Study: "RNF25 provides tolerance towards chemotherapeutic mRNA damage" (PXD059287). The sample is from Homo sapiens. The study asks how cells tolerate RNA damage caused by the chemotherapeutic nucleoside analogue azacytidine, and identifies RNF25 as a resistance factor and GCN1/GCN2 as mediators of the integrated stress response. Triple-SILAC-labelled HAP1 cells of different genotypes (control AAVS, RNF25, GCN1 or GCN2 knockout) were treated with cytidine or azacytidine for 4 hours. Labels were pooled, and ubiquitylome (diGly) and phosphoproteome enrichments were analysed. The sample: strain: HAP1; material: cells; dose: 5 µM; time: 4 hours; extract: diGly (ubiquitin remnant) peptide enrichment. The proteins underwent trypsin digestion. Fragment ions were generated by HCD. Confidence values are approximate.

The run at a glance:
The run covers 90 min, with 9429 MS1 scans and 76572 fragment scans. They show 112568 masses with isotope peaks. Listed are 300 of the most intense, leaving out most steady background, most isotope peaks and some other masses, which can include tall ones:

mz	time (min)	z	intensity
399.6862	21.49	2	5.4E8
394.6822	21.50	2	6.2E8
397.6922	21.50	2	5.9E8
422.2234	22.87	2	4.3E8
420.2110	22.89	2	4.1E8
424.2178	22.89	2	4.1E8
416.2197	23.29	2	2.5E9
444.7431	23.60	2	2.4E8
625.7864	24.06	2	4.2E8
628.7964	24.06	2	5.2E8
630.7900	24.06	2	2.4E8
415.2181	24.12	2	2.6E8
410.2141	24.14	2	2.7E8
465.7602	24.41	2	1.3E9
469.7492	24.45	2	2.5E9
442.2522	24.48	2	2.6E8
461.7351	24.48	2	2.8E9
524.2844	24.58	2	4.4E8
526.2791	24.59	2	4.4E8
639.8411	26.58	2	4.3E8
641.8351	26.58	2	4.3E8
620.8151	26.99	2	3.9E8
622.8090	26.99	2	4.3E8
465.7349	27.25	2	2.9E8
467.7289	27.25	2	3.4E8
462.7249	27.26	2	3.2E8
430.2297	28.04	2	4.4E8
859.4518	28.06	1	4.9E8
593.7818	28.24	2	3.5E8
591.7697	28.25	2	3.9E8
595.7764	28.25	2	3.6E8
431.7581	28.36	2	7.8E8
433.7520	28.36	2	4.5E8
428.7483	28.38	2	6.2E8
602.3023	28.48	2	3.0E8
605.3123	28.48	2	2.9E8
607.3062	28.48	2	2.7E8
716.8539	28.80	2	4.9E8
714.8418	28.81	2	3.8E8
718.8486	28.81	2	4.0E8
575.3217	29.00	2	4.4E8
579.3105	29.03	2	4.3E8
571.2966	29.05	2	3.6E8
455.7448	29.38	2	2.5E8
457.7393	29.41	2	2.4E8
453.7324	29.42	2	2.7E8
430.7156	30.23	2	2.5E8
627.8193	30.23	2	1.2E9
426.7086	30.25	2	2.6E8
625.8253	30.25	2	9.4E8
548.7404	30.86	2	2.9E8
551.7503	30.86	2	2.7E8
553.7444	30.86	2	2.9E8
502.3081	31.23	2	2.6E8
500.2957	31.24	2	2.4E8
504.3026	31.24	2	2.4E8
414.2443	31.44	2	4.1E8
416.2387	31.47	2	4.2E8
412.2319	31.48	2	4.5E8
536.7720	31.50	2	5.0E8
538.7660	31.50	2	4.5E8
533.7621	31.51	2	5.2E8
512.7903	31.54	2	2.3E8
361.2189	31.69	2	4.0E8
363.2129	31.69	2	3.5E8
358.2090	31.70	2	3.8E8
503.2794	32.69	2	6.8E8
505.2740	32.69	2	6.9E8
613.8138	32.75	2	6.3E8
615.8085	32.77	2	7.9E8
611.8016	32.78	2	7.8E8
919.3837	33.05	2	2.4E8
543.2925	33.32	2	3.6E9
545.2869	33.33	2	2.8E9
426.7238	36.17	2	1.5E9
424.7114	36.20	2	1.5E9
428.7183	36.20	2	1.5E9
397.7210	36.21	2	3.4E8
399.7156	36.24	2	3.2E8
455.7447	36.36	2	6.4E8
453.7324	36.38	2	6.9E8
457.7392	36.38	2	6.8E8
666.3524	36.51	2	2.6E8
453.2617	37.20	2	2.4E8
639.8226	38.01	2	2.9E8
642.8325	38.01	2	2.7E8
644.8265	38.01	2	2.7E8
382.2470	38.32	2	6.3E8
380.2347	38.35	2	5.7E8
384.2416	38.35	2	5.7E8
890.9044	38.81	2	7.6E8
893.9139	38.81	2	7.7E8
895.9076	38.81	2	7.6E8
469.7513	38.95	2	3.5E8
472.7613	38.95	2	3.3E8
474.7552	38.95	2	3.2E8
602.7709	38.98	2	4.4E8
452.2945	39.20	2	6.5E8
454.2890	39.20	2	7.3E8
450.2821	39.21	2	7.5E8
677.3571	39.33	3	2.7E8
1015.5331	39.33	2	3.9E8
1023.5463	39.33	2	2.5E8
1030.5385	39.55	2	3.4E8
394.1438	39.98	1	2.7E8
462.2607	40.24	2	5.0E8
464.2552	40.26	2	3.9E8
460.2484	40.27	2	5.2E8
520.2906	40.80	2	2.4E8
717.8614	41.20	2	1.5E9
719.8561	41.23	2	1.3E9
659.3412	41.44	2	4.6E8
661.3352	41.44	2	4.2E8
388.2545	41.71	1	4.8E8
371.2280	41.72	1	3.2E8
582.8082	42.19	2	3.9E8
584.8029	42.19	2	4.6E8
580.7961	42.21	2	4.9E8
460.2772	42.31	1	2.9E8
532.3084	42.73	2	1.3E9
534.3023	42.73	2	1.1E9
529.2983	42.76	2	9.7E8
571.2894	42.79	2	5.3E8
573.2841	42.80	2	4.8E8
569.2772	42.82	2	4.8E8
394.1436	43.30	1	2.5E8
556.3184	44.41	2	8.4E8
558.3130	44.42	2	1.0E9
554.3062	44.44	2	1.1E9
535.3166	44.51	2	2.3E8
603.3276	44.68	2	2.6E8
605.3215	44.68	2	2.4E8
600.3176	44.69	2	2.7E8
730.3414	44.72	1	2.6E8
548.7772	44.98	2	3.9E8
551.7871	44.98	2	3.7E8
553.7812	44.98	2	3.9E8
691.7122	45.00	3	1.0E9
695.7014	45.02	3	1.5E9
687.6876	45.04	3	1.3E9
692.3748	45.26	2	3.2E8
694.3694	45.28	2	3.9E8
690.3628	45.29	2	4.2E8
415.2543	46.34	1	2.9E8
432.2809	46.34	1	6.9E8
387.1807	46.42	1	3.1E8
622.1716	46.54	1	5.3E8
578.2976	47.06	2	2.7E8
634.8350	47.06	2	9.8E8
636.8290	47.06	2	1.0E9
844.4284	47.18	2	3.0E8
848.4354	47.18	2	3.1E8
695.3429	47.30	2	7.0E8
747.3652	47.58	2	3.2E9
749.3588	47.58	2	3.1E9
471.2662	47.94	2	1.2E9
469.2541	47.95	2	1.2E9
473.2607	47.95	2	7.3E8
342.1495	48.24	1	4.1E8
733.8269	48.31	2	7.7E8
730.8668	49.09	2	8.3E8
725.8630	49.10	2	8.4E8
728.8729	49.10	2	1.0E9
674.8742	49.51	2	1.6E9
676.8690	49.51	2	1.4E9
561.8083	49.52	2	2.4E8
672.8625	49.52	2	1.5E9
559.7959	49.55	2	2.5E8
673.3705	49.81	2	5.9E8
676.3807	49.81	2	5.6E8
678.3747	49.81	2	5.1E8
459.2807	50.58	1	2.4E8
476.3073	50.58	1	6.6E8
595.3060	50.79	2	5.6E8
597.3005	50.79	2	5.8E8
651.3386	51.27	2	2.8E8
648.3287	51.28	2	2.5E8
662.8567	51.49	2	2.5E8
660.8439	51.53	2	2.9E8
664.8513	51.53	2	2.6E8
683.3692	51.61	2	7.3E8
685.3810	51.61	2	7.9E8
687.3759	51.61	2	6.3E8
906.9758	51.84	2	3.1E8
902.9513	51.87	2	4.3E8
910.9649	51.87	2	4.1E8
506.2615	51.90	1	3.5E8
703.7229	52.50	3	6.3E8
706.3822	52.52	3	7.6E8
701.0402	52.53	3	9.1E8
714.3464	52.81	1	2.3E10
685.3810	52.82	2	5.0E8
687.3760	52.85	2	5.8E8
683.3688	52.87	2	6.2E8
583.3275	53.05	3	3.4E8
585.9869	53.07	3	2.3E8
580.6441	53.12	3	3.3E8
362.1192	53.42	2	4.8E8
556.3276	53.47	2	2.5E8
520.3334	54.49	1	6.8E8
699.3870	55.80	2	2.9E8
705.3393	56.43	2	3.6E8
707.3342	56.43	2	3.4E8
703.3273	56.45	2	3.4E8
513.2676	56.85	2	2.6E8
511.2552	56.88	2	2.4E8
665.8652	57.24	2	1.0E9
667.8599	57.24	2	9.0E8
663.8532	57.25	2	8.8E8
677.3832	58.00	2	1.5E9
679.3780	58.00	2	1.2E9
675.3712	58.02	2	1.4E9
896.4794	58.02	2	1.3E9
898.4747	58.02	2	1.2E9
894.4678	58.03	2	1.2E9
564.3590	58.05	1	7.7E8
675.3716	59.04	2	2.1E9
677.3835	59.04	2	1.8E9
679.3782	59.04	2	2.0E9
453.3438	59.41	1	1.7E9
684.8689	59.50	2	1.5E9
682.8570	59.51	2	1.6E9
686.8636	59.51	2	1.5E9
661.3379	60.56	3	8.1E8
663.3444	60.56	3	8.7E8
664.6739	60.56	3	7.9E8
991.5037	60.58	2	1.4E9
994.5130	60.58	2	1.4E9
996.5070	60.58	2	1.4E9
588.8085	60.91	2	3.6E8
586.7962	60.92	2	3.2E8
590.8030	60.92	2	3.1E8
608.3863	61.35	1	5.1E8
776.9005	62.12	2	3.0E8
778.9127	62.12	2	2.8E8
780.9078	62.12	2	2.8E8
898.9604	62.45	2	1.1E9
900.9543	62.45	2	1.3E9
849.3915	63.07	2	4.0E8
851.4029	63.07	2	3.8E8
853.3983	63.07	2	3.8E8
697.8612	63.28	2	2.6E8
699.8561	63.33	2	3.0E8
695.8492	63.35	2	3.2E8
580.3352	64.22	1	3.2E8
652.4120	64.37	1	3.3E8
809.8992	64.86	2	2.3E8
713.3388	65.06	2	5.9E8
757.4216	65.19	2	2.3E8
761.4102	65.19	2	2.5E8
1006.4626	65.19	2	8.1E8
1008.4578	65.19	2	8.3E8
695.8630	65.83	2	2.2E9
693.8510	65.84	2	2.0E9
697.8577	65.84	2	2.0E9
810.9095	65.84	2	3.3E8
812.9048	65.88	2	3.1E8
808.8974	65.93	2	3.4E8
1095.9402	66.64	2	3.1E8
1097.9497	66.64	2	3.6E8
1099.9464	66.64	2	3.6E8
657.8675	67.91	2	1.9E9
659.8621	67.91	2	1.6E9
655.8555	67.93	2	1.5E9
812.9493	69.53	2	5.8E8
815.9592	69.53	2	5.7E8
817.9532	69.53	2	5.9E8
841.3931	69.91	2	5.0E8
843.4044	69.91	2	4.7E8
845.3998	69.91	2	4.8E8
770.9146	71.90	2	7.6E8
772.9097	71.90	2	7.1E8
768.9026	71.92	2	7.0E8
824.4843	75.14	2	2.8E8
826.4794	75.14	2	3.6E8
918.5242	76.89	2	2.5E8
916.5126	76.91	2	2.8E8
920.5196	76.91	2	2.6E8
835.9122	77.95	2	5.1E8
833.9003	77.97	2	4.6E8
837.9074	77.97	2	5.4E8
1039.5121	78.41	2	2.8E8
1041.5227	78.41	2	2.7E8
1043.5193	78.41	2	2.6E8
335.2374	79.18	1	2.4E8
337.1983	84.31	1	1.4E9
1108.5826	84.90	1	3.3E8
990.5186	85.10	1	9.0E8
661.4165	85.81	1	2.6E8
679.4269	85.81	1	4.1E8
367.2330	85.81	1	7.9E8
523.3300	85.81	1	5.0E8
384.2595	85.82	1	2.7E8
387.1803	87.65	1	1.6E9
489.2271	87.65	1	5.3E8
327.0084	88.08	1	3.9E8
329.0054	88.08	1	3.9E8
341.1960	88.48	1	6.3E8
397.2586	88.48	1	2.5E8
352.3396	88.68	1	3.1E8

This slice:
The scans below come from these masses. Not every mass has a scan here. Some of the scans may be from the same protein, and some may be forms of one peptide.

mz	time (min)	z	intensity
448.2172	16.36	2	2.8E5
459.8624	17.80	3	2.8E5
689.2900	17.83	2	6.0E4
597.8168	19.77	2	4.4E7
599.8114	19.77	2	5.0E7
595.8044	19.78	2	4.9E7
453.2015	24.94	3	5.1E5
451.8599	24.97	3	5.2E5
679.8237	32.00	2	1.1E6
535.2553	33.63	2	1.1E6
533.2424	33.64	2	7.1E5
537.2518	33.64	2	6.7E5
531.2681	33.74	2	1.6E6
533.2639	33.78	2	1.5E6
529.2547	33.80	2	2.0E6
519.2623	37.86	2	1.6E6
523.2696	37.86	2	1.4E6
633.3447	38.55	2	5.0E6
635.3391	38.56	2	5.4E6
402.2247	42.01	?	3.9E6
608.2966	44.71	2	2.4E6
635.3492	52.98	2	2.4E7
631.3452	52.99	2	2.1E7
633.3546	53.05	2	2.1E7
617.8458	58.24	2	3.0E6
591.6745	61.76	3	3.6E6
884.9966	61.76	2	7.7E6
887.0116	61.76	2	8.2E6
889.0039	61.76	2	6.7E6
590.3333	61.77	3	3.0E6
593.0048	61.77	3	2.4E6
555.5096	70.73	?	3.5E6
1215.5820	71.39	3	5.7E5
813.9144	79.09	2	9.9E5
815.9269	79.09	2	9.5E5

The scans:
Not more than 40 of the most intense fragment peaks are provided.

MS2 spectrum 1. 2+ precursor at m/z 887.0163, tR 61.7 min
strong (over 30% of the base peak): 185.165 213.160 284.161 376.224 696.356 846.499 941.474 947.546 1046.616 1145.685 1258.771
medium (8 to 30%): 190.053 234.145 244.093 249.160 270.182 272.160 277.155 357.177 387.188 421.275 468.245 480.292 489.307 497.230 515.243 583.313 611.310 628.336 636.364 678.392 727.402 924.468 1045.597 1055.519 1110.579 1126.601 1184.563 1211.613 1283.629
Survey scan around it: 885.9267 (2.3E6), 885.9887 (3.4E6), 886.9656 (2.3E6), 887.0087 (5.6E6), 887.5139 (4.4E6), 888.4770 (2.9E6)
Identified fragments: 421.28 is y4, 636.36 is y6, 846.50 is y8, 947.55 is y9, 1046.62 is y10, 1145.69 is y11, 1258.77 is y12, 272.16 is b3, 387.19 is b4, 515.24 is b5, 628.34 is b6, 727.40 is b7, 611.31 is b6-NH3, 185.17 is int LV-CO, 213.16 is int LV, 244.09 is int DQ, 357.18 is int IDQ
Proposed peptide: TGIDQLVVTPISQAQAK(+4)
Probability: 90%
Source protein: ATP-dependent RNA helicase DHX8 (DHX8, Q14562)

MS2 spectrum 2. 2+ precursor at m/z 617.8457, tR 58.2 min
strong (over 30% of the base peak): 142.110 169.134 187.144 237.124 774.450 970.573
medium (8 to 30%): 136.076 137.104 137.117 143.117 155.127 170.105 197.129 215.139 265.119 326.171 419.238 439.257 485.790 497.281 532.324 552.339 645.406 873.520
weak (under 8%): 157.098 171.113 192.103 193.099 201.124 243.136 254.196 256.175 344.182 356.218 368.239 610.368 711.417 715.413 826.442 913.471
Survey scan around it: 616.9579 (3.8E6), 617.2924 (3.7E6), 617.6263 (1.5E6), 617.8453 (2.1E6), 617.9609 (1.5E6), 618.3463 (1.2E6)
Identified fragments: 155.13 is y1, 256.18 is y2, 419.24 is y3, 532.32 is y4, 645.41 is y5, 774.45 is y6, 873.52 is y7, 970.57 is y8, 485.79 is y8(2+), 265.12 is b2, 137.12 is y1-H2O, 237.12 is a2, 169.13 is int PV-CO, 197.13 is int PV, 215.14 is int EI-CO, 243.14 is int EI, 326.17 is int PVE, 356.22 is int EIL, 439.26 is int PVEI, 552.34 is int PVEIL, 136.08 is Y immonium
Proposed peptide: TYPVEILYTK(+8)
Probability: 99%
Source protein: ATP-dependent RNA helicase DHX8 (DHX8, Q14562)

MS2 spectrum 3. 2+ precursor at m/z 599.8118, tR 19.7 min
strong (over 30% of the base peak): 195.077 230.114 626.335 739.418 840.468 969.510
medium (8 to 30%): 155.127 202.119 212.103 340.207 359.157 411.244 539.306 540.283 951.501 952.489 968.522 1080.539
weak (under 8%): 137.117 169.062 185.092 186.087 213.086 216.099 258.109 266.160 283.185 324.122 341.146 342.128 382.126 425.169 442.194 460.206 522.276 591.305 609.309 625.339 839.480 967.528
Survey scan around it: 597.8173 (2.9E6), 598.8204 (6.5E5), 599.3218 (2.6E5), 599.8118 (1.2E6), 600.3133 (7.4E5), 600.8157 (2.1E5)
Identified fragments: 155.13 is y1, 283.19 is y2, 340.21 is y3, 411.24 is y4, 539.31 is y5, 626.34 is y6, 739.42 is y7, 840.47 is y8, 969.51 is y9, 230.11 is b2, 359.16 is b3, 460.21 is b4, 137.12 is y1-H2O, 266.16 is y2-NH3, 522.28 is y5-NH3, 609.31 is y6-NH3, 951.50 is y9-H2O, 952.49 is y9-NH3, 1080.54 is y10-NH3, 540.28 is y10-H2O(2+), 212.10 is b2-H2O, 213.09 is b2-NH3, 341.15 is b3-H2O, 342.13 is b3-NH3, 442.19 is b4-H2O, 202.12 is a2, 186.09 is int GQ, 216.10 is int SQ, 258.11 is int QE
Proposed peptide: TQETLSQAGQK(+8)
Probability: 99%
Source protein: Tumor protein D54 (TPD52L2, O43399)

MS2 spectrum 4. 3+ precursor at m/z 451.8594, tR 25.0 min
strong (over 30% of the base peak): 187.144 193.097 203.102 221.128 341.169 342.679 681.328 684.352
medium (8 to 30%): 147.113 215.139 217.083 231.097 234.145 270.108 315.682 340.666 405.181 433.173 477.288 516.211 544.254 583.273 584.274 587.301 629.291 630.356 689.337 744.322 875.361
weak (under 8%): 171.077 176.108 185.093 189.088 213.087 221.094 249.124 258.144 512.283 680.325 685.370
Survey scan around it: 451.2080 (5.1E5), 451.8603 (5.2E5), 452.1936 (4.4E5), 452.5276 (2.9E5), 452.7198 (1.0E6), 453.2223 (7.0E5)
Identified fragments: 147.11 is y1, 203.10 is y3(2+), 629.29 is y5, 744.32 is y6, 875.36 is y7, 249.12 is b2, 258.14 is y2-H2O, 221.13 is a2
Proposed peptide: TFTEMDSHEEK
Probability: 99%
Source protein: Coatomer subunit delta (ARCN1, P48444)

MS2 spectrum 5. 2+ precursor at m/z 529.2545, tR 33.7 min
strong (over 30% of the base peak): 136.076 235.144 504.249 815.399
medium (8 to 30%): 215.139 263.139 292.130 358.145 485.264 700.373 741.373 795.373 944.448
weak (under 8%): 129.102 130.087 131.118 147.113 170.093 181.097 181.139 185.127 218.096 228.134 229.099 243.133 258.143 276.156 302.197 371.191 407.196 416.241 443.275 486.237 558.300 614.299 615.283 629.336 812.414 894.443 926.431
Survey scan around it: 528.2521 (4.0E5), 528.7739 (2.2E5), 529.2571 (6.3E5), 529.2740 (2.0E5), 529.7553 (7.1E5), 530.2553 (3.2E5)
Identified fragments: 147.11 is y1, 276.16 is y2, 407.20 is y3, 504.25 is y4, 795.37 is y6, 894.44 is y7, 263.14 is b2, 129.10 is y1-H2O, 130.09 is y1-NH3, 258.14 is y2-H2O, 486.24 is y4-H2O, 614.30 is y5-H2O, 615.28 is y5-NH3, 235.14 is a2, 229.10 is int PM, 292.13 is int YQ, 358.15 is int PME, 136.08 is Y immonium
Proposed peptide: YVYQPMEK
Probability: 99%
Source protein: Coatomer subunit delta (ARCN1, P48444)

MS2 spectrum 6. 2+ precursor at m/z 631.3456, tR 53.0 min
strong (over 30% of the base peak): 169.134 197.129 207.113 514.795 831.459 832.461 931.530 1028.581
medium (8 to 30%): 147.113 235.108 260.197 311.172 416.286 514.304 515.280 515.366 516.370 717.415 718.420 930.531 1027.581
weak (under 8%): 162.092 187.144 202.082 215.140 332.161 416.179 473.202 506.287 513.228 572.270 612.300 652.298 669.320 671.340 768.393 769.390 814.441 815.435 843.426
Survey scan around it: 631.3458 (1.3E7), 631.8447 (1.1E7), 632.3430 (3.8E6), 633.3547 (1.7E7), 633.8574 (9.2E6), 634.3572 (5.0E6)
Identified fragments: 147.11 is y1, 260.20 is y2, 416.29 is y4, 717.42 is y7, 831.46 is y8, 930.53 is y9, 1027.58 is y10, 235.11 is b2, 332.16 is b3, 207.11 is a2, 311.17 is int PVN, 416.18 is int VNSD, 513.23 is int PVNSD, 612.30 is int PVNSDV
Proposed peptide: SFPVNSDVGVLK
Probability: 99%
Source protein: Coatomer subunit delta (ARCN1, P48444)

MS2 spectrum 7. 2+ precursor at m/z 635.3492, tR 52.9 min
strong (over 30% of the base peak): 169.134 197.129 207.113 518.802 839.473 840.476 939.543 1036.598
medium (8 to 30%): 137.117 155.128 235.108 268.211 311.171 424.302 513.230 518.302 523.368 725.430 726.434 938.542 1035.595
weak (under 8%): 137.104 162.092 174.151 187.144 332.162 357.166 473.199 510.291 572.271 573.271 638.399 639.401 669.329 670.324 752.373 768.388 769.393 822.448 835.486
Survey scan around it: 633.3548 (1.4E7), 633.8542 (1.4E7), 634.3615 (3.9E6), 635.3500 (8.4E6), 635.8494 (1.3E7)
Compared with scan 6, the neutral mass is about 8.01 Da heavier. Shared peaks include that scan's b2 and b3. Shifted by that mass: that scan's y2 to 268.21, y4 to 424.30, y7 to 725.43, y8 to 839.47, y9 to 938.54.
Identified fragments: 155.13 is y1, 268.21 is y2, 424.30 is y4, 523.37 is y5, 638.40 is y6, 725.43 is y7, 839.47 is y8, 938.54 is y9, 1035.60 is y10, 518.30 is y10(2+), 235.11 is b2, 332.16 is b3, 137.12 is y1-H2O, 822.45 is y8-NH3, 207.11 is a2, 169.13 is int PV-CO, 197.13 is int PV, 311.17 is int PVN, 513.23 is int PVNSD
Proposed peptide: SFPVNSDVGVLK(+8)
Probability: 99%
Source protein: Coatomer subunit delta (ARCN1, P48444)

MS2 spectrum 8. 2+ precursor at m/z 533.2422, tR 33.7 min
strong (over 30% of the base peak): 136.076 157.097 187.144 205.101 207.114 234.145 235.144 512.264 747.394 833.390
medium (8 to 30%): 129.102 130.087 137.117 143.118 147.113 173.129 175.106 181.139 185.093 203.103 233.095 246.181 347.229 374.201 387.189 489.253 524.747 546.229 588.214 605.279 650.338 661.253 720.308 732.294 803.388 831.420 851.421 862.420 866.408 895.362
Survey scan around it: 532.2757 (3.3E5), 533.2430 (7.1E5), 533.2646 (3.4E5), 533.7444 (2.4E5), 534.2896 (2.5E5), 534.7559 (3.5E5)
Identified fragments: 147.11 is y1, 246.18 is y2, 605.28 is y5, 720.31 is y6, 833.39 is y7, 233.10 is b2, 129.10 is y1-H2O, 130.09 is y1-NH3, 205.10 is a2
Proposed peptide: TMLDEDDVK
Probability: 99%
Source protein: ATP-dependent RNA helicase DHX8 (DHX8, Q14562)

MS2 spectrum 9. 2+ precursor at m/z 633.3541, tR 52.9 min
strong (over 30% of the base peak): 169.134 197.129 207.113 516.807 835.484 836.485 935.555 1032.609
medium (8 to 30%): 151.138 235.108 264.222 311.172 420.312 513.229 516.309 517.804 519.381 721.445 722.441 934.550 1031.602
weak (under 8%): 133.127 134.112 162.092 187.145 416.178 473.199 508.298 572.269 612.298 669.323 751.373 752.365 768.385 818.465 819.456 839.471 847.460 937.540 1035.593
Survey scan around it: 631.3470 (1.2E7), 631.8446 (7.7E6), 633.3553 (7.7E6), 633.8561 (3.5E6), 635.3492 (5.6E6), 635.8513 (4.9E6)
Relative to scan 6, this peptide measures about 4.02 Da heavier. The peaks in common include that scan's b2. Moved by the same mass: scan 6's y2 to 264.22, y4 to 420.31, y7 to 721.45, y8 to 835.48, y9 to 934.55.
Identified fragments: 151.14 is y1, 264.22 is y2, 420.31 is y4, 519.38 is y5, 721.45 is y7, 835.48 is y8, 934.55 is y9, 1031.60 is y10, 516.31 is y10(2+), 235.11 is b2, 133.13 is y1-H2O, 134.11 is y1-NH3, 818.47 is y8-NH3, 207.11 is a2, 311.17 is int PVN, 416.18 is int VNSD, 513.23 is int PVNSD, 612.30 is int PVNSDV
Proposed peptide: SFPVNSDVGVLK(+4)
Probability: 99%
Source protein: Coatomer subunit delta (ARCN1, P48444)

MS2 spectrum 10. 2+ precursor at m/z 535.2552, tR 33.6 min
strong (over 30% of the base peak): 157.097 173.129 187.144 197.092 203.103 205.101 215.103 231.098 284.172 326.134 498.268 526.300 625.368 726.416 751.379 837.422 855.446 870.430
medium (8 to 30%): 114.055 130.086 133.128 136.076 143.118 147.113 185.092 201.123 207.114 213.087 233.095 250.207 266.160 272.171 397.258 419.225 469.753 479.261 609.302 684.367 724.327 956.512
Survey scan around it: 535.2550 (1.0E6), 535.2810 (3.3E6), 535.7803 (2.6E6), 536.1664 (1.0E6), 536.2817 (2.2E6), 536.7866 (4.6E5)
Compared with scan 8, the neutral mass is about 4.03 Da heavier. Recurring here: scan 8's b2. Shifted by that mass: scan 8's y2 to 250.21, y5 to 609.30, y6 to 724.33, y7 to 837.42.
Identified fragments: 250.21 is y2, 609.30 is y5, 724.33 is y6, 837.42 is y7, 233.10 is b2, 133.13 is y1-H2O, 205.10 is a2
Proposed peptide: TMLDEDDVK(+4)
Probability: 80%
Not ruled out: none of these (20%)
Source protein: ATP-dependent RNA helicase DHX8 (DHX8, Q14562), if the peptide is right

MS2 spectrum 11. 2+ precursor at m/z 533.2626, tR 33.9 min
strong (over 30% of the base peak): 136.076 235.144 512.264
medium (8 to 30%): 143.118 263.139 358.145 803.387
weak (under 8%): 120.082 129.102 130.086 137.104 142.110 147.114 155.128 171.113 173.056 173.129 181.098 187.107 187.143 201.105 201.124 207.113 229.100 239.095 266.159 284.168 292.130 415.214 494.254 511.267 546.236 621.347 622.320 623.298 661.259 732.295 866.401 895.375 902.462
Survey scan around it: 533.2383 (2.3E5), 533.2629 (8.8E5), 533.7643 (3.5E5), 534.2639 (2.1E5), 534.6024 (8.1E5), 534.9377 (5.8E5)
Compared with scan 5, this peptide measures about 8.02 Da heavier. Recurring here: scan 5's b2. Shifted by that mass: scan 5's y1 to 155.13, y2 to 284.17, y3 to 415.21, y4 to 512.26, y6 to 803.39.
Identified fragments: 155.13 is y1, 284.17 is y2, 415.21 is y3, 512.26 is y4, 803.39 is y6, 902.46 is y7, 263.14 is b2, 266.16 is y2-H2O, 494.25 is y4-H2O, 622.32 is y5-H2O, 623.30 is y5-NH3, 235.14 is a2, 201.11 is int PM-CO, 229.10 is int PM, 292.13 is int YQ, 358.15 is int PME, 136.08 is Y immonium
Proposed peptide: YVYQPMEK(+8)
Probability: 99%
Source protein: Coatomer subunit delta (ARCN1, P48444)

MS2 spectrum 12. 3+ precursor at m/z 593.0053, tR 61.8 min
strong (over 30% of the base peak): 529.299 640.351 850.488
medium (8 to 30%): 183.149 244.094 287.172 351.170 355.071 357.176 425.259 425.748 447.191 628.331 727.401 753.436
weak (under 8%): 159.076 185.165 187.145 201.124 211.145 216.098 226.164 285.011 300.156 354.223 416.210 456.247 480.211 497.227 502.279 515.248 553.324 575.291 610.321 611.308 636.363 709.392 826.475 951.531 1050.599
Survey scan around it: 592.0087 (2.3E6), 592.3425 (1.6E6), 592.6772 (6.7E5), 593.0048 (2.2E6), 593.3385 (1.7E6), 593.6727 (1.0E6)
Against scan 1, this peptide measures about 3.98 Da heavier. Recurring here: scan 1's b5, b6 and b7. Moved by the same mass: scan 1's y4 to 425.26, y6 to 640.35, y8 to 850.49, y9 to 951.53, y10 to 1050.60.
Identified fragments: 226.16 is y2, 354.22 is y3, 425.26 is y4, 553.32 is y5, 640.35 is y6, 753.44 is y7, 850.49 is y8, 425.75 is y8(2+), 951.53 is y9, 1050.60 is y10, 159.08 is b2, 515.25 is b5, 628.33 is b6, 727.40 is b7, 826.48 is b8, 610.32 is b6-H2O, 611.31 is b6-NH3, 709.39 is b7-H2O, 183.15 is int PI-CO, 201.12 is int VT, 211.15 is int PI, 216.10 is int SQ, 244.09 is int DQ, 357.18 is int IDQ, 456.25 is int DQLV
Proposed peptide: TGIDQLVVTPISQAQAK(+8)
Probability: 99%
Source protein: ATP-dependent RNA helicase DHX8 (DHX8, Q14562)

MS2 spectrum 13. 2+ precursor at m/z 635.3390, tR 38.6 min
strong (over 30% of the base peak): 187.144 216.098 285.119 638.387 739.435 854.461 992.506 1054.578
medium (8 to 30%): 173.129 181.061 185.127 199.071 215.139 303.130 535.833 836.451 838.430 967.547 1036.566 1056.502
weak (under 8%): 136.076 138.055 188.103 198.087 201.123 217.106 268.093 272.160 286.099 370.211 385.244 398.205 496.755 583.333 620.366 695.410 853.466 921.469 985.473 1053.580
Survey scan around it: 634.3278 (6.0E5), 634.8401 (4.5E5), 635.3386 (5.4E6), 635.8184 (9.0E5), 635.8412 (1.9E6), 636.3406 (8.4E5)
Identified fragments: 185.13 is y1, 272.16 is y2, 385.24 is y3, 638.39 is y6, 739.44 is y7, 854.46 is y8, 967.55 is y9, 1054.58 is y10, 216.10 is b2, 303.13 is b3, 836.45 is y8-H2O, 1036.57 is y10-H2O, 198.09 is b2-H2O, 199.07 is b2-NH3, 285.12 is b3-H2O, 398.21 is b4-H2O, 188.10 is a2, 173.13 is int SI-CO, 201.12 is int SI
Proposed peptide: SQSIDTPGVISR(+10)
Probability: 99%
Source protein: Paired amphipathic helix protein Sin3a (SIN3A, Q96ST3)

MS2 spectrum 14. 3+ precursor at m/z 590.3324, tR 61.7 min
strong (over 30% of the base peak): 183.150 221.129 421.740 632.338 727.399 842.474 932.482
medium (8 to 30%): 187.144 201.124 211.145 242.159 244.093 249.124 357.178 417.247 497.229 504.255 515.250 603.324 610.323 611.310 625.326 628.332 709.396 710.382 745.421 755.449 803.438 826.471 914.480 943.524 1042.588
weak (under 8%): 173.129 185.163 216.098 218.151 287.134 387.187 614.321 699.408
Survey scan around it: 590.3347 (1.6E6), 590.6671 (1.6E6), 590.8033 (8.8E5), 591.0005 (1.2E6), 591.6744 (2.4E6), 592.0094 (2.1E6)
Relative to scan 1, this peptide measures about 4.04 Da lighter. Recurring here: scan 1's b4, b5, b6 and b7. Shifted by that mass: that scan's y8 to 842.47, y9 to 943.52, y10 to 1042.59.
Identified fragments: 218.15 is y2, 417.25 is y4, 632.34 is y6, 745.42 is y7, 842.47 is y8, 421.74 is y8(2+), 943.52 is y9, 1042.59 is y10, 387.19 is b4, 515.25 is b5, 628.33 is b6, 727.40 is b7, 826.47 is b8, 201.12 is y2-NH3, 614.32 is y6-H2O, 497.23 is b5-H2O, 610.32 is b6-H2O, 611.31 is b6-NH3, 709.40 is b7-H2O, 710.38 is b7-NH3, 699.41 is a7, 183.15 is int PI-CO, 211.15 is int PI, 216.10 is int SQ, 244.09 is int DQ, 287.13 is int SQA, 357.18 is int IDQ
Proposed peptide: TGIDQLVVTPISQAQAK
Probability: 99%
Source protein: ATP-dependent RNA helicase DHX8 (DHX8, Q14562)

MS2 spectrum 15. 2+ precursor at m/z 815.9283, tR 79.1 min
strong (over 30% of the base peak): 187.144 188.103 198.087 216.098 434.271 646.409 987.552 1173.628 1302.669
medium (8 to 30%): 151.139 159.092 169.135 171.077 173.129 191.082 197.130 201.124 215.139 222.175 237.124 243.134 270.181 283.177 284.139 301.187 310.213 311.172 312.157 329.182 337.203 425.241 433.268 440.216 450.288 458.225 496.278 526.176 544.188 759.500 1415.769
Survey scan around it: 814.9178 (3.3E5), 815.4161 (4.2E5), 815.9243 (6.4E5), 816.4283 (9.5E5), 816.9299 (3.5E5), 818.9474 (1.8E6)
Identified fragments: 151.14 is y1, 222.18 is y2, 337.20 is y3, 450.29 is y4, 646.41 is y6, 759.50 is y7, 987.55 is y8, 1173.63 is y9, 1302.67 is y10, 1415.77 is y11, 216.10 is b2, 329.18 is b3, 458.23 is b4, 198.09 is b2-H2O, 311.17 is b3-H2O, 312.16 is b3-NH3, 440.22 is b4-H2O, 188.10 is a2, 301.19 is a3, 169.14 is int PV-CO, 187.14 is int TL-CO, 197.13 is int PV, 215.14 is int TL, 243.13 is int LE, 310.21 is int LPV, 425.24 is int PVID, 496.28 is int PVIDA, 526.18 is int EWC[+125.0477]-H2O, 544.19 is int EWC[+125.0477], 159.09 is W immonium
Proposed peptide: NTLEWC[+125.0477]LPVIDAK[+4.0251]
Probability: 90%
Source protein: Coatomer subunit delta (ARCN1, P48444)

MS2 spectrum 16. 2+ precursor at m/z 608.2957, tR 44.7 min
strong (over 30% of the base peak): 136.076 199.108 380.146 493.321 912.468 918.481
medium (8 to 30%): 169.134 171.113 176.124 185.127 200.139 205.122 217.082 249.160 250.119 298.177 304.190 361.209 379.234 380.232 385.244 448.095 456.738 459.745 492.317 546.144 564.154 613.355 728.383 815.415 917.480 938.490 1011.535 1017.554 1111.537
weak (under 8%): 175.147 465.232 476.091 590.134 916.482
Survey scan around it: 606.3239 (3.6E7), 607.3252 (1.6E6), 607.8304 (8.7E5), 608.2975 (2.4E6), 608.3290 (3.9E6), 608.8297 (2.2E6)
Identified fragments: no ion series assigned
Proposed peptide: unknown

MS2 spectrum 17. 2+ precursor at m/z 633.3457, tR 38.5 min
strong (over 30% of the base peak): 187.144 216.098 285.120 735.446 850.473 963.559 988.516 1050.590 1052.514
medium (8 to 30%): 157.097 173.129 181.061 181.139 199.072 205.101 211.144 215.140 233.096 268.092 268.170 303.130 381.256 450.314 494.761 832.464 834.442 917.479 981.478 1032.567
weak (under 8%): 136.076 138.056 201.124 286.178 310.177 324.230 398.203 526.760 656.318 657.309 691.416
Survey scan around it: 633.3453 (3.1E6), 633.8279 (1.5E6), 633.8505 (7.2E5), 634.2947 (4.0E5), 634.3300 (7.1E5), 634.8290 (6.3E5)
Compared with scan 13, the neutral mass is about 3.99 Da lighter. The peaks in common include that scan's b2 and b3. Moved by the same mass: that scan's y1 to 181.14, y2 to 268.17, y3 to 381.26, y7 to 735.45, y8 to 850.47.
Identified fragments: 181.14 is y1, 268.17 is y2, 381.26 is y3, 735.45 is y7, 850.47 is y8, 963.56 is y9, 1050.59 is y10, 216.10 is b2, 303.13 is b3, 832.46 is y8-H2O, 199.07 is b2-NH3, 285.12 is b3-H2O, 398.20 is b4-H2O, 157.10 is int GV, 173.13 is int SI-CO, 201.12 is int SI
Proposed peptide: SQSIDTPGVISR(+6)
Probability: 99%
Source protein: Paired amphipathic helix protein Sin3a (SIN3A, Q96ST3)

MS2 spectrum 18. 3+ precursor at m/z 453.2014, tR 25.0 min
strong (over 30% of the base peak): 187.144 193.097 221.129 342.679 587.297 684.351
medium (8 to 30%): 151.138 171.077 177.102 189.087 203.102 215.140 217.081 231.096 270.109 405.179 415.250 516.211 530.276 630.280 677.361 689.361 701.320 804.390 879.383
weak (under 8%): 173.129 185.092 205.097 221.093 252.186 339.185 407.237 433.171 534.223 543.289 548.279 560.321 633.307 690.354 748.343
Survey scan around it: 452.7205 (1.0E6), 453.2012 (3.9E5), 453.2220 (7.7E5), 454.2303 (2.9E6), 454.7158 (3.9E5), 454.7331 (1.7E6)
Against scan 4, this peptide measures about 4.03 Da heavier. Moved by the same mass: that scan's y1 to 151.14, y5 to 633.31, y6 to 748.34, y7 to 879.38.
Identified fragments: 151.14 is y1, 633.31 is y5, 748.34 is y6, 879.38 is y7, 221.13 is a2
Proposed peptide: TFTEMDSHEEK(+4)
Probability: 70%
Not ruled out: none of these (30%)
Source protein: Coatomer subunit delta (ARCN1, P48444), if the peptide is right

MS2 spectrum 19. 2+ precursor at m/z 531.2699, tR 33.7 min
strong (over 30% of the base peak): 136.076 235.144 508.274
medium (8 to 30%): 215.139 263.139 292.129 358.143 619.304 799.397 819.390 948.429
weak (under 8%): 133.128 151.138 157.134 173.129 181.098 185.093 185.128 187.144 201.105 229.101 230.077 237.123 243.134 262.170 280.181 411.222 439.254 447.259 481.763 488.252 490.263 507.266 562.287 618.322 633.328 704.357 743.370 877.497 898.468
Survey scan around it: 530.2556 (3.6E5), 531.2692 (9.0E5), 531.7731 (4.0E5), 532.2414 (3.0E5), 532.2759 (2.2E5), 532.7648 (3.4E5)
Relative to scan 5, this peptide measures about 4.03 Da heavier. Recurring here: scan 5's b2. Shifted by that mass: that scan's y1 to 151.14, y2 to 280.18, y3 to 411.22, y4 to 508.27, y6 to 799.40.
Identified fragments: 151.14 is y1, 280.18 is y2, 411.22 is y3, 508.27 is y4, 799.40 is y6, 898.47 is y7, 263.14 is b2, 133.13 is y1-H2O, 262.17 is y2-H2O, 490.26 is y4-H2O, 618.32 is y5-H2O, 619.30 is y5-NH3, 235.14 is a2, 201.11 is int PM-CO, 229.10 is int PM, 292.13 is int YQ, 358.14 is int PME, 488.25 is int VYQP, 136.08 is Y immonium
Proposed peptide: YVYQPMEK(+4)
Probability: 99%
Source protein: Coatomer subunit delta (ARCN1, P48444)

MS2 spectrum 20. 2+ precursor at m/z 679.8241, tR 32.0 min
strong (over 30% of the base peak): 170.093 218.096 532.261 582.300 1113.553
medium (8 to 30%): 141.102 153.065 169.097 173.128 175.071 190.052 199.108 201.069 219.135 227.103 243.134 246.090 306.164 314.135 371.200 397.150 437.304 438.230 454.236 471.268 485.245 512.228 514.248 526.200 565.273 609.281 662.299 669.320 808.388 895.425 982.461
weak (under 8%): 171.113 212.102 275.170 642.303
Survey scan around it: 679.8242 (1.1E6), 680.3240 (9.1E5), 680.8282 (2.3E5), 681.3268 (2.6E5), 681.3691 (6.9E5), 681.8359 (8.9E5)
Identified fragments: 219.14 is y2, 306.16 is y3, 532.26 is y5, 1113.55 is y9, 246.09 is b2, 514.25 is y5-H2O, 642.30 is y6-H2O, 218.10 is a2, 314.14 is int PES, 485.25 is int NK(gg)Q, 582.30 is int PNK(gg)Q
Proposed peptide: NMPNK(gg)QPESSL
Probability: 90%
Source protein: Proton-coupled zinc antiporter SLC30A1 (SLC30A1, Q9Y6M5)

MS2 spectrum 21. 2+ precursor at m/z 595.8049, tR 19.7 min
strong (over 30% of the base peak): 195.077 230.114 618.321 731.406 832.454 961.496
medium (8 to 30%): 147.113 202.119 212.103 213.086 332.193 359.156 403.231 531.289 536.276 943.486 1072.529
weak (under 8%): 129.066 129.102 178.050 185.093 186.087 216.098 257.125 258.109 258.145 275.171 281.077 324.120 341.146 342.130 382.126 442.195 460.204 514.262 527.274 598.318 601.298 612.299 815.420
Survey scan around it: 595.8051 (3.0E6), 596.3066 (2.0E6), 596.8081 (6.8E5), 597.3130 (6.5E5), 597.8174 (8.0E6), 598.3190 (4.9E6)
Compared with scan 3, this peptide measures about 8.01 Da lighter. The peaks in common include scan 3's b2, b3 and b4. Shifted by that mass: scan 3's y1 to 147.11, y2 to 275.17, y3 to 332.19, y4 to 403.23, y5 to 531.29.
Identified fragments: 147.11 is y1, 275.17 is y2, 332.19 is y3, 403.23 is y4, 531.29 is y5, 618.32 is y6, 731.41 is y7, 832.45 is y8, 961.50 is y9, 230.11 is b2, 359.16 is b3, 460.20 is b4, 129.10 is y1-H2O, 258.15 is y2-NH3, 514.26 is y5-NH3, 601.30 is y6-NH3, 815.42 is y8-NH3, 943.49 is y9-H2O, 1072.53 is y10-NH3, 536.28 is y10-H2O(2+), 212.10 is b2-H2O, 213.09 is b2-NH3, 341.15 is b3-H2O, 342.13 is b3-NH3, 442.20 is b4-H2O, 202.12 is a2, 129.07 is int AG, 186.09 is int GQ, 216.10 is int SQ, 257.13 is int QAG, 258.11 is int QE
Proposed peptide: TQETLSQAGQK
Probability: 99%
Source protein: Tumor protein D54 (TPD52L2, O43399)

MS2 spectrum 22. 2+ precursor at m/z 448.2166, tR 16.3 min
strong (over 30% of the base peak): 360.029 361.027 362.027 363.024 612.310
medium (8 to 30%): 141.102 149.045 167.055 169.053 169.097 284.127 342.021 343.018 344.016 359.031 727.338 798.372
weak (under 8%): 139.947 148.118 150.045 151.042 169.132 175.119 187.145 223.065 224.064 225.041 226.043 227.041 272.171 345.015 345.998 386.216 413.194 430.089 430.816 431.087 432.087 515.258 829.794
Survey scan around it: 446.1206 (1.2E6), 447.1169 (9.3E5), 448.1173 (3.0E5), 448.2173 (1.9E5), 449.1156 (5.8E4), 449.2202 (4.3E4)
Identified fragments: 175.12 is y1, 272.17 is y2, 386.22 is y3, 515.26 is y4, 612.31 is y5, 727.34 is y6, 798.37 is y7, 169.10 is b2, 284.13 is b3, 141.10 is a2
Proposed peptide: PADPENPR
Probability: 99%
Source protein: Proton-coupled zinc antiporter SLC30A1 (SLC30A1, Q9Y6M5)

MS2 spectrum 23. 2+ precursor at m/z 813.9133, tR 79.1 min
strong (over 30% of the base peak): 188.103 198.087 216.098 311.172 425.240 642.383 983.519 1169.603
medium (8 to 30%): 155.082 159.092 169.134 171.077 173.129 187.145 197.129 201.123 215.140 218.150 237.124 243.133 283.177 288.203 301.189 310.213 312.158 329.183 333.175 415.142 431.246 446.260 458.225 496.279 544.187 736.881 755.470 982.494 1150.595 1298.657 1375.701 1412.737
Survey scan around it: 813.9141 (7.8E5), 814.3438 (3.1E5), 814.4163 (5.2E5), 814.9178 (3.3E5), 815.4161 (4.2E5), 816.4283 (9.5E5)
Relative to scan 15, the neutral mass is about 4.03 Da lighter. Shared peaks include that scan's b2, b3 and b4. Shifted by that mass: that scan's y2 to 218.15, y3 to 333.18, y4 to 446.26, y6 to 642.38, y7 to 755.47.
Identified fragments: 218.15 is y2, 333.18 is y3, 446.26 is y4, 642.38 is y6, 755.47 is y7, 983.52 is y8, 1169.60 is y9, 1298.66 is y10, 216.10 is b2, 329.18 is b3, 458.23 is b4, 201.12 is y2-NH3, 198.09 is b2-H2O, 311.17 is b3-H2O, 312.16 is b3-NH3, 188.10 is a2, 301.19 is a3, 169.13 is int PV-CO, 187.15 is int TL-CO, 197.13 is int PV, 215.14 is int TL, 243.13 is int LE, 310.21 is int LPV, 415.14 is int WC[+125.0477], 425.24 is int PVID, 496.28 is int PVIDA, 544.19 is int EWC[+125.0477], 159.09 is W immonium
Proposed peptide: NTLEWC[+125.0477]LPVIDAK
Probability: 90%
Source protein: Coatomer subunit delta (ARCN1, P48444)

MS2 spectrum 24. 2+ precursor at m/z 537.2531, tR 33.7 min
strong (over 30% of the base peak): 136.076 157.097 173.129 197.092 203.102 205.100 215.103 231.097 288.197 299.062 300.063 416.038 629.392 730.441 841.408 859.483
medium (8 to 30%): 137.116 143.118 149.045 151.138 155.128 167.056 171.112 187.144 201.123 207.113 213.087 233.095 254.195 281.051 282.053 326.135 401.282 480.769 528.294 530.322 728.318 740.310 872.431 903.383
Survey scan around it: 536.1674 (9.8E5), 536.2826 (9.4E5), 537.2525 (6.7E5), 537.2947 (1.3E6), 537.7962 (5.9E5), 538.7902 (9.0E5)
Against scan 8, the neutral mass is about 8.02 Da heavier. Recurring here: scan 8's b2. Shifted by that mass: scan 8's y2 to 254.20, y6 to 728.32, y7 to 841.41.
Identified fragments: 155.13 is y1, 254.20 is y2, 728.32 is y6, 841.41 is y7, 233.10 is b2, 137.12 is y1-H2O, 205.10 is a2
Proposed peptide: TMLDEDDVK(+8)
Probability: 65%
Not ruled out: none of these (35%)
Source protein: ATP-dependent RNA helicase DHX8 (DHX8, Q14562), if the peptide is right

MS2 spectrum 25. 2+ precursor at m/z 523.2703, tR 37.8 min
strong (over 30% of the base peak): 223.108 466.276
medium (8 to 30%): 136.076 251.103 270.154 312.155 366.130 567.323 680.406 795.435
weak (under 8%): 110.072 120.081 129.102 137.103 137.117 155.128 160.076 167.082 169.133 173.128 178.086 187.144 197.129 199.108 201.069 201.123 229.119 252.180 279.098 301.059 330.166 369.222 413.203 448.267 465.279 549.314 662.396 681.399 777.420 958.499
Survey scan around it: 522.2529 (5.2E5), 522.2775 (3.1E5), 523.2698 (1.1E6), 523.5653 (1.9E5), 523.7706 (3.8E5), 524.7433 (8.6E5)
Identified fragments: 155.13 is y1, 270.15 is y2, 369.22 is y3, 466.28 is y4, 567.32 is y5, 680.41 is y6, 795.44 is y7, 958.50 is y8, 251.10 is b2, 366.13 is b3, 137.12 is y1-H2O, 448.27 is y4-H2O, 549.31 is y5-H2O, 662.40 is y6-H2O, 777.42 is y7-H2O, 223.11 is a2, 169.13 is int PV-CO, 197.13 is int PV, 199.11 is int TP, 201.12 is int DL-CO, 229.12 is int DL, 279.10 is int YD, 312.16 is int PVD, 330.17 is int DLT, 413.20 is int TPVD, 136.08 is Y immonium
Proposed peptide: SYDLTPVDK(+8)
Probability: 99%
Source protein: Sec1 family domain-containing protein 1 (SCFD1, Q8WVM8)

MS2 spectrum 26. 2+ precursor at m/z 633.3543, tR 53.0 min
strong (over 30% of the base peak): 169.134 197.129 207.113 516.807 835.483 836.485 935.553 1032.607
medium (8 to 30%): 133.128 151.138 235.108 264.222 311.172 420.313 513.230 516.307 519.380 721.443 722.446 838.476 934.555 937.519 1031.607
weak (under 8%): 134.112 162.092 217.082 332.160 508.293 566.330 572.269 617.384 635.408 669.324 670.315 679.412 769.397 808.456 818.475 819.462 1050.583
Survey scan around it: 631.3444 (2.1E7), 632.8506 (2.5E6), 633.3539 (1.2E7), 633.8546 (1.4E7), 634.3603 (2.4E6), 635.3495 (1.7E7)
The same precursor as scan 9 and at about the same time. The peaks in common include scan 9's y2, y4, y5, y7, y8, y9, y10 and y10(2+).
Identified fragments: 151.14 is y1, 264.22 is y2, 420.31 is y4, 519.38 is y5, 721.44 is y7, 835.48 is y8, 934.56 is y9, 1031.61 is y10, 516.31 is y10(2+), 235.11 is b2, 332.16 is b3, 133.13 is y1-H2O, 134.11 is y1-NH3, 617.38 is y6-NH3, 207.11 is a2, 311.17 is int PVN, 513.23 is int PVNSD
Proposed peptide: SFPVNSDVGVLK(+4)
Probability: 99%
Source protein: Coatomer subunit delta (ARCN1, P48444)

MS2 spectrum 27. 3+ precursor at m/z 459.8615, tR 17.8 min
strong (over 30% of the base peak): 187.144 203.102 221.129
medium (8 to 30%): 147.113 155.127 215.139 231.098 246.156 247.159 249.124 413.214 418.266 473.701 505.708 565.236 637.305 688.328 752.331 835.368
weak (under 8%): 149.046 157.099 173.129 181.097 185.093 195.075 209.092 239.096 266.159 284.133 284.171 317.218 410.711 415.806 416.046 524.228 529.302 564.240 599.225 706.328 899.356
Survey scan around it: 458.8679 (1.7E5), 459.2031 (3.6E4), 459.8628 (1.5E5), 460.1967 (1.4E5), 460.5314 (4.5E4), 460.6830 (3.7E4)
Identified fragments: 155.13 is y1, 284.17 is y2, 413.21 is y3, 637.31 is y5, 752.33 is y6, 565.24 is y9(2+), 249.12 is b2, 266.16 is y2-H2O, 835.37 is y7-CH4SO, 505.71 is y8-H2O(2+), 221.13 is a2
Proposed peptide: TFTEM(ox)DSHEEK(+8)
Probability: 99%
Source protein: Coatomer subunit delta (ARCN1, P48444)

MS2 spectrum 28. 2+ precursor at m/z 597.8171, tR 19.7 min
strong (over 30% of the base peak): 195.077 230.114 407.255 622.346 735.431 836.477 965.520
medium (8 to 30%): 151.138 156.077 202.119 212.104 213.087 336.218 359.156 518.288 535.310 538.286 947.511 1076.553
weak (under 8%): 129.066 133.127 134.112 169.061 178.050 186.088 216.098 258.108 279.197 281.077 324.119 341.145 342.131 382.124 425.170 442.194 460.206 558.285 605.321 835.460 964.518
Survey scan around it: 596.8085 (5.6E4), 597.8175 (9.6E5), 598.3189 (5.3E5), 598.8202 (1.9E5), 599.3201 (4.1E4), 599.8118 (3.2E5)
Compared with scan 21, this peptide measures about 4.02 Da heavier. Shared peaks include scan 21's b2, b3 and b4. Moved by the same mass: that scan's y1 to 151.14, y2 to 279.20, y3 to 336.22, y4 to 407.26, y5 to 535.31.
Identified fragments: 151.14 is y1, 279.20 is y2, 336.22 is y3, 407.26 is y4, 535.31 is y5, 622.35 is y6, 735.43 is y7, 836.48 is y8, 965.52 is y9, 230.11 is b2, 359.16 is b3, 460.21 is b4, 133.13 is y1-H2O, 134.11 is y1-NH3, 518.29 is y5-NH3, 605.32 is y6-NH3, 947.51 is y9-H2O, 1076.55 is y10-NH3, 538.29 is y10-H2O(2+), 212.10 is b2-H2O, 213.09 is b2-NH3, 341.15 is b3-H2O, 342.13 is b3-NH3, 442.19 is b4-H2O, 202.12 is a2, 129.07 is int AG, 186.09 is int GQ, 216.10 is int SQ, 258.11 is int QE
Proposed peptide: TQETLSQAGQK(+4)
Probability: 99%
Source protein: Tumor protein D54 (TPD52L2, O43399)

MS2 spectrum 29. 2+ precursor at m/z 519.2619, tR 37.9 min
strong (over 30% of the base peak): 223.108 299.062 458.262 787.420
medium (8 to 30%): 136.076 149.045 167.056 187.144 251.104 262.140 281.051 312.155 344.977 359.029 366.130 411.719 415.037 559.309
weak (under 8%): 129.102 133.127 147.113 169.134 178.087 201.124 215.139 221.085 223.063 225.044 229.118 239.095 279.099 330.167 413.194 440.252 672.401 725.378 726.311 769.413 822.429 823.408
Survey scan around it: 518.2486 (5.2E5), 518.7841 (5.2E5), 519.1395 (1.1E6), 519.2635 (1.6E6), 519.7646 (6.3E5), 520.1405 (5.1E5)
Compared with scan 25, this peptide measures about 8.02 Da lighter. Recurring here: that scan's b2 and b3. Moved by the same mass: scan 25's y1 to 147.11, y2 to 262.14, y4 to 458.26, y5 to 559.31, y7 to 787.42.
Identified fragments: 147.11 is y1, 262.14 is y2, 458.26 is y4, 559.31 is y5, 787.42 is y7, 251.10 is b2, 366.13 is b3, 129.10 is y1-H2O, 440.25 is y4-H2O, 769.41 is y7-H2O, 223.11 is a2, 187.14 is int LT-CO, 201.12 is int DL-CO, 215.14 is int LT, 229.12 is int DL, 279.10 is int YD, 312.16 is int PVD, 330.17 is int DLT, 136.08 is Y immonium
Proposed peptide: SYDLTPVDK
Probability: 99%
Source protein: Sec1 family domain-containing protein 1 (SCFD1, Q8WVM8)

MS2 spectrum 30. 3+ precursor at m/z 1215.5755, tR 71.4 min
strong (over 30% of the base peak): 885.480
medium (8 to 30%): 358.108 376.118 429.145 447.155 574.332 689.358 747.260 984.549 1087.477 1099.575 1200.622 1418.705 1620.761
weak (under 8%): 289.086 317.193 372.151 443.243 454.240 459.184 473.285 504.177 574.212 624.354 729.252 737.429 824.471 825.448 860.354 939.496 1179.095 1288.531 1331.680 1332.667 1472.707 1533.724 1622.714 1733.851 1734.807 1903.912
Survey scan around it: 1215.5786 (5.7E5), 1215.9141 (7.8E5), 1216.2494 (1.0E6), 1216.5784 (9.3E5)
Identified fragments: 317.19 is y3, 473.29 is y5, 574.33 is y6, 689.36 is y7, 885.48 is y9, 443.24 is y9(2+), 984.55 is y10, 1099.58 is y11, 1200.62 is y12, 1418.71 is y14, 1533.72 is y15, 1620.76 is y16, 1733.85 is y17, 1179.10 is y22(2+), 289.09 is b2, 376.12 is b3, 447.16 is b4, 504.18 is b5, 747.26 is b7, 860.35 is b8, 1087.48 is b10, 358.11 is b3-H2O, 429.15 is b4-H2O, 729.25 is b7-H2O, 372.15 is int AGQD, 454.24 is int PNK(gg), 737.43 is int PNK(gg)GLL
Proposed peptide: (ac)-MDSAGQDINLNSPNK(gg)GLLSDSMTDVPVDTGVAAR
Probability: 99%
Source protein: Tumor protein D54 (TPD52L2, O43399)

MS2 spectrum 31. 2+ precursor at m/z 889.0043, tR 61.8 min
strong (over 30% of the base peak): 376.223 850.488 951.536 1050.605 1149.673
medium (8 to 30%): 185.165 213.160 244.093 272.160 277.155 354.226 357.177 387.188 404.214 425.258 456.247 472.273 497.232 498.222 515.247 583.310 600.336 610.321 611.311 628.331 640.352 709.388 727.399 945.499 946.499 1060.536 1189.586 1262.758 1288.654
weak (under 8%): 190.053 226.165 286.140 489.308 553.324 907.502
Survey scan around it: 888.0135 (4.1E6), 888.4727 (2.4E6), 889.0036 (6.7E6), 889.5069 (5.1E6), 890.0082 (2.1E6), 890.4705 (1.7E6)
The same neutral mass as scan 12, in a different charge state and at about the same time. Recurring here: scan 12's y2, y3, y4, y5, y6, y8, y9 and y10.
Identified fragments: 226.17 is y2, 354.23 is y3, 425.26 is y4, 553.32 is y5, 640.35 is y6, 850.49 is y8, 951.54 is y9, 1050.61 is y10, 1149.67 is y11, 1262.76 is y12, 272.16 is b3, 387.19 is b4, 515.25 is b5, 628.33 is b6, 727.40 is b7, 497.23 is b5-H2O, 498.22 is b5-NH3, 610.32 is b6-H2O, 709.39 is b7-H2O, 600.34 is a6, 185.17 is int LV-CO, 213.16 is int LV, 244.09 is int DQ, 286.14 is int GID, 357.18 is int IDQ, 456.25 is int DQLV
Proposed peptide: TGIDQLVVTPISQAQAK(+8)
Probability: 99%
Source protein: ATP-dependent RNA helicase DHX8 (DHX8, Q14562)

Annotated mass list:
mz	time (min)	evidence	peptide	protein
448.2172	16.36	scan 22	PADPENPR	SLC30A1
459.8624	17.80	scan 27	TFTEM(ox)DSHEEK(+8)	ARCN1
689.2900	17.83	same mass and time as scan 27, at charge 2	TFTEM(ox)DSHEEK(+8)	ARCN1
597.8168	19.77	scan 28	TQETLSQAGQK(+4)	TPD52L2
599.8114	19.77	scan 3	TQETLSQAGQK(+8)	TPD52L2
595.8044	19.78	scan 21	TQETLSQAGQK	TPD52L2
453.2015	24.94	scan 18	TFTEMDSHEEK(+4) (uncertain)	ARCN1, if the peptide is right
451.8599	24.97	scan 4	TFTEMDSHEEK	ARCN1
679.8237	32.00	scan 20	NMPNK(gg)QPESSL	SLC30A1
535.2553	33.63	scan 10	TMLDEDDVK(+4) (uncertain)	DHX8, if the peptide is right
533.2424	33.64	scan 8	TMLDEDDVK	DHX8
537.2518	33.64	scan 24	TMLDEDDVK(+8) (uncertain)	DHX8, if the peptide is right
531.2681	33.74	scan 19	YVYQPMEK(+4)	ARCN1
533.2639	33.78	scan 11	YVYQPMEK(+8)	ARCN1
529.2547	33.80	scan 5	YVYQPMEK	ARCN1
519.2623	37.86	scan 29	SYDLTPVDK	SCFD1
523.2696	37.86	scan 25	SYDLTPVDK(+8)	SCFD1
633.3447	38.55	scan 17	SQSIDTPGVISR(+6)	SIN3A
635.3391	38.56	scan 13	SQSIDTPGVISR(+10)	SIN3A
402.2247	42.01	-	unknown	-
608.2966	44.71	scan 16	unknown	-
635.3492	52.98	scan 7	SFPVNSDVGVLK(+8)	ARCN1
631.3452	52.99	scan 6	SFPVNSDVGVLK	ARCN1
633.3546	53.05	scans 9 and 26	SFPVNSDVGVLK(+4)	ARCN1
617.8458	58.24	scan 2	TYPVEILYTK(+8)	DHX8
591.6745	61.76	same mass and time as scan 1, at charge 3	TGIDQLVVTPISQAQAK(+4)	DHX8
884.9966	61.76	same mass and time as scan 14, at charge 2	TGIDQLVVTPISQAQAK	DHX8
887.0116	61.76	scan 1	TGIDQLVVTPISQAQAK(+4)	DHX8
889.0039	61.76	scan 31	TGIDQLVVTPISQAQAK(+8)	DHX8
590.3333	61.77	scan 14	TGIDQLVVTPISQAQAK	DHX8
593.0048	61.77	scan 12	TGIDQLVVTPISQAQAK(+8)	DHX8
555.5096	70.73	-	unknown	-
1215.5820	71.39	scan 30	(ac)-MDSAGQDINLNSPNK(gg)GLLSDSMTDVPVDTGVAAR	TPD52L2
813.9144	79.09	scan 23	NTLEWC[+125.0477]LPVIDAK	ARCN1
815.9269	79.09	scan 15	NTLEWC[+125.0477]LPVIDAK[+4.0251]	ARCN1

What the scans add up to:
- Scans 1, 2, 8, 12, 14 and 31: 3 peptides of ATP-dependent RNA helicase DHX8 (DHX8, Q14562). These scans cover residues 132-140, 741-750 and 869-885 of its 1220 residues. Scans 10 and 24 may belong here too.
- Scans 3, 21, 28 and 30: 2 peptides of Tumor protein D54 (TPD52L2, O43399). These scans cover residues 1-34 and 129-139 of its 206 residues.
- Scans 4, 5, 6, 7, 9, 11, 15, 19, 23, 26 and 27: 4 peptides of Coatomer subunit delta (ARCN1, P48444). These scans cover residues 56-63, 132-142, 352-363 and 436-448 of its 511 residues. Scan 18 may belong here too.
- Scans 20 and 22: 2 peptides of Proton-coupled zinc antiporter SLC30A1 (SLC30A1, Q9Y6M5). These scans cover residues 206-213 and 497-507 of its 507 residues.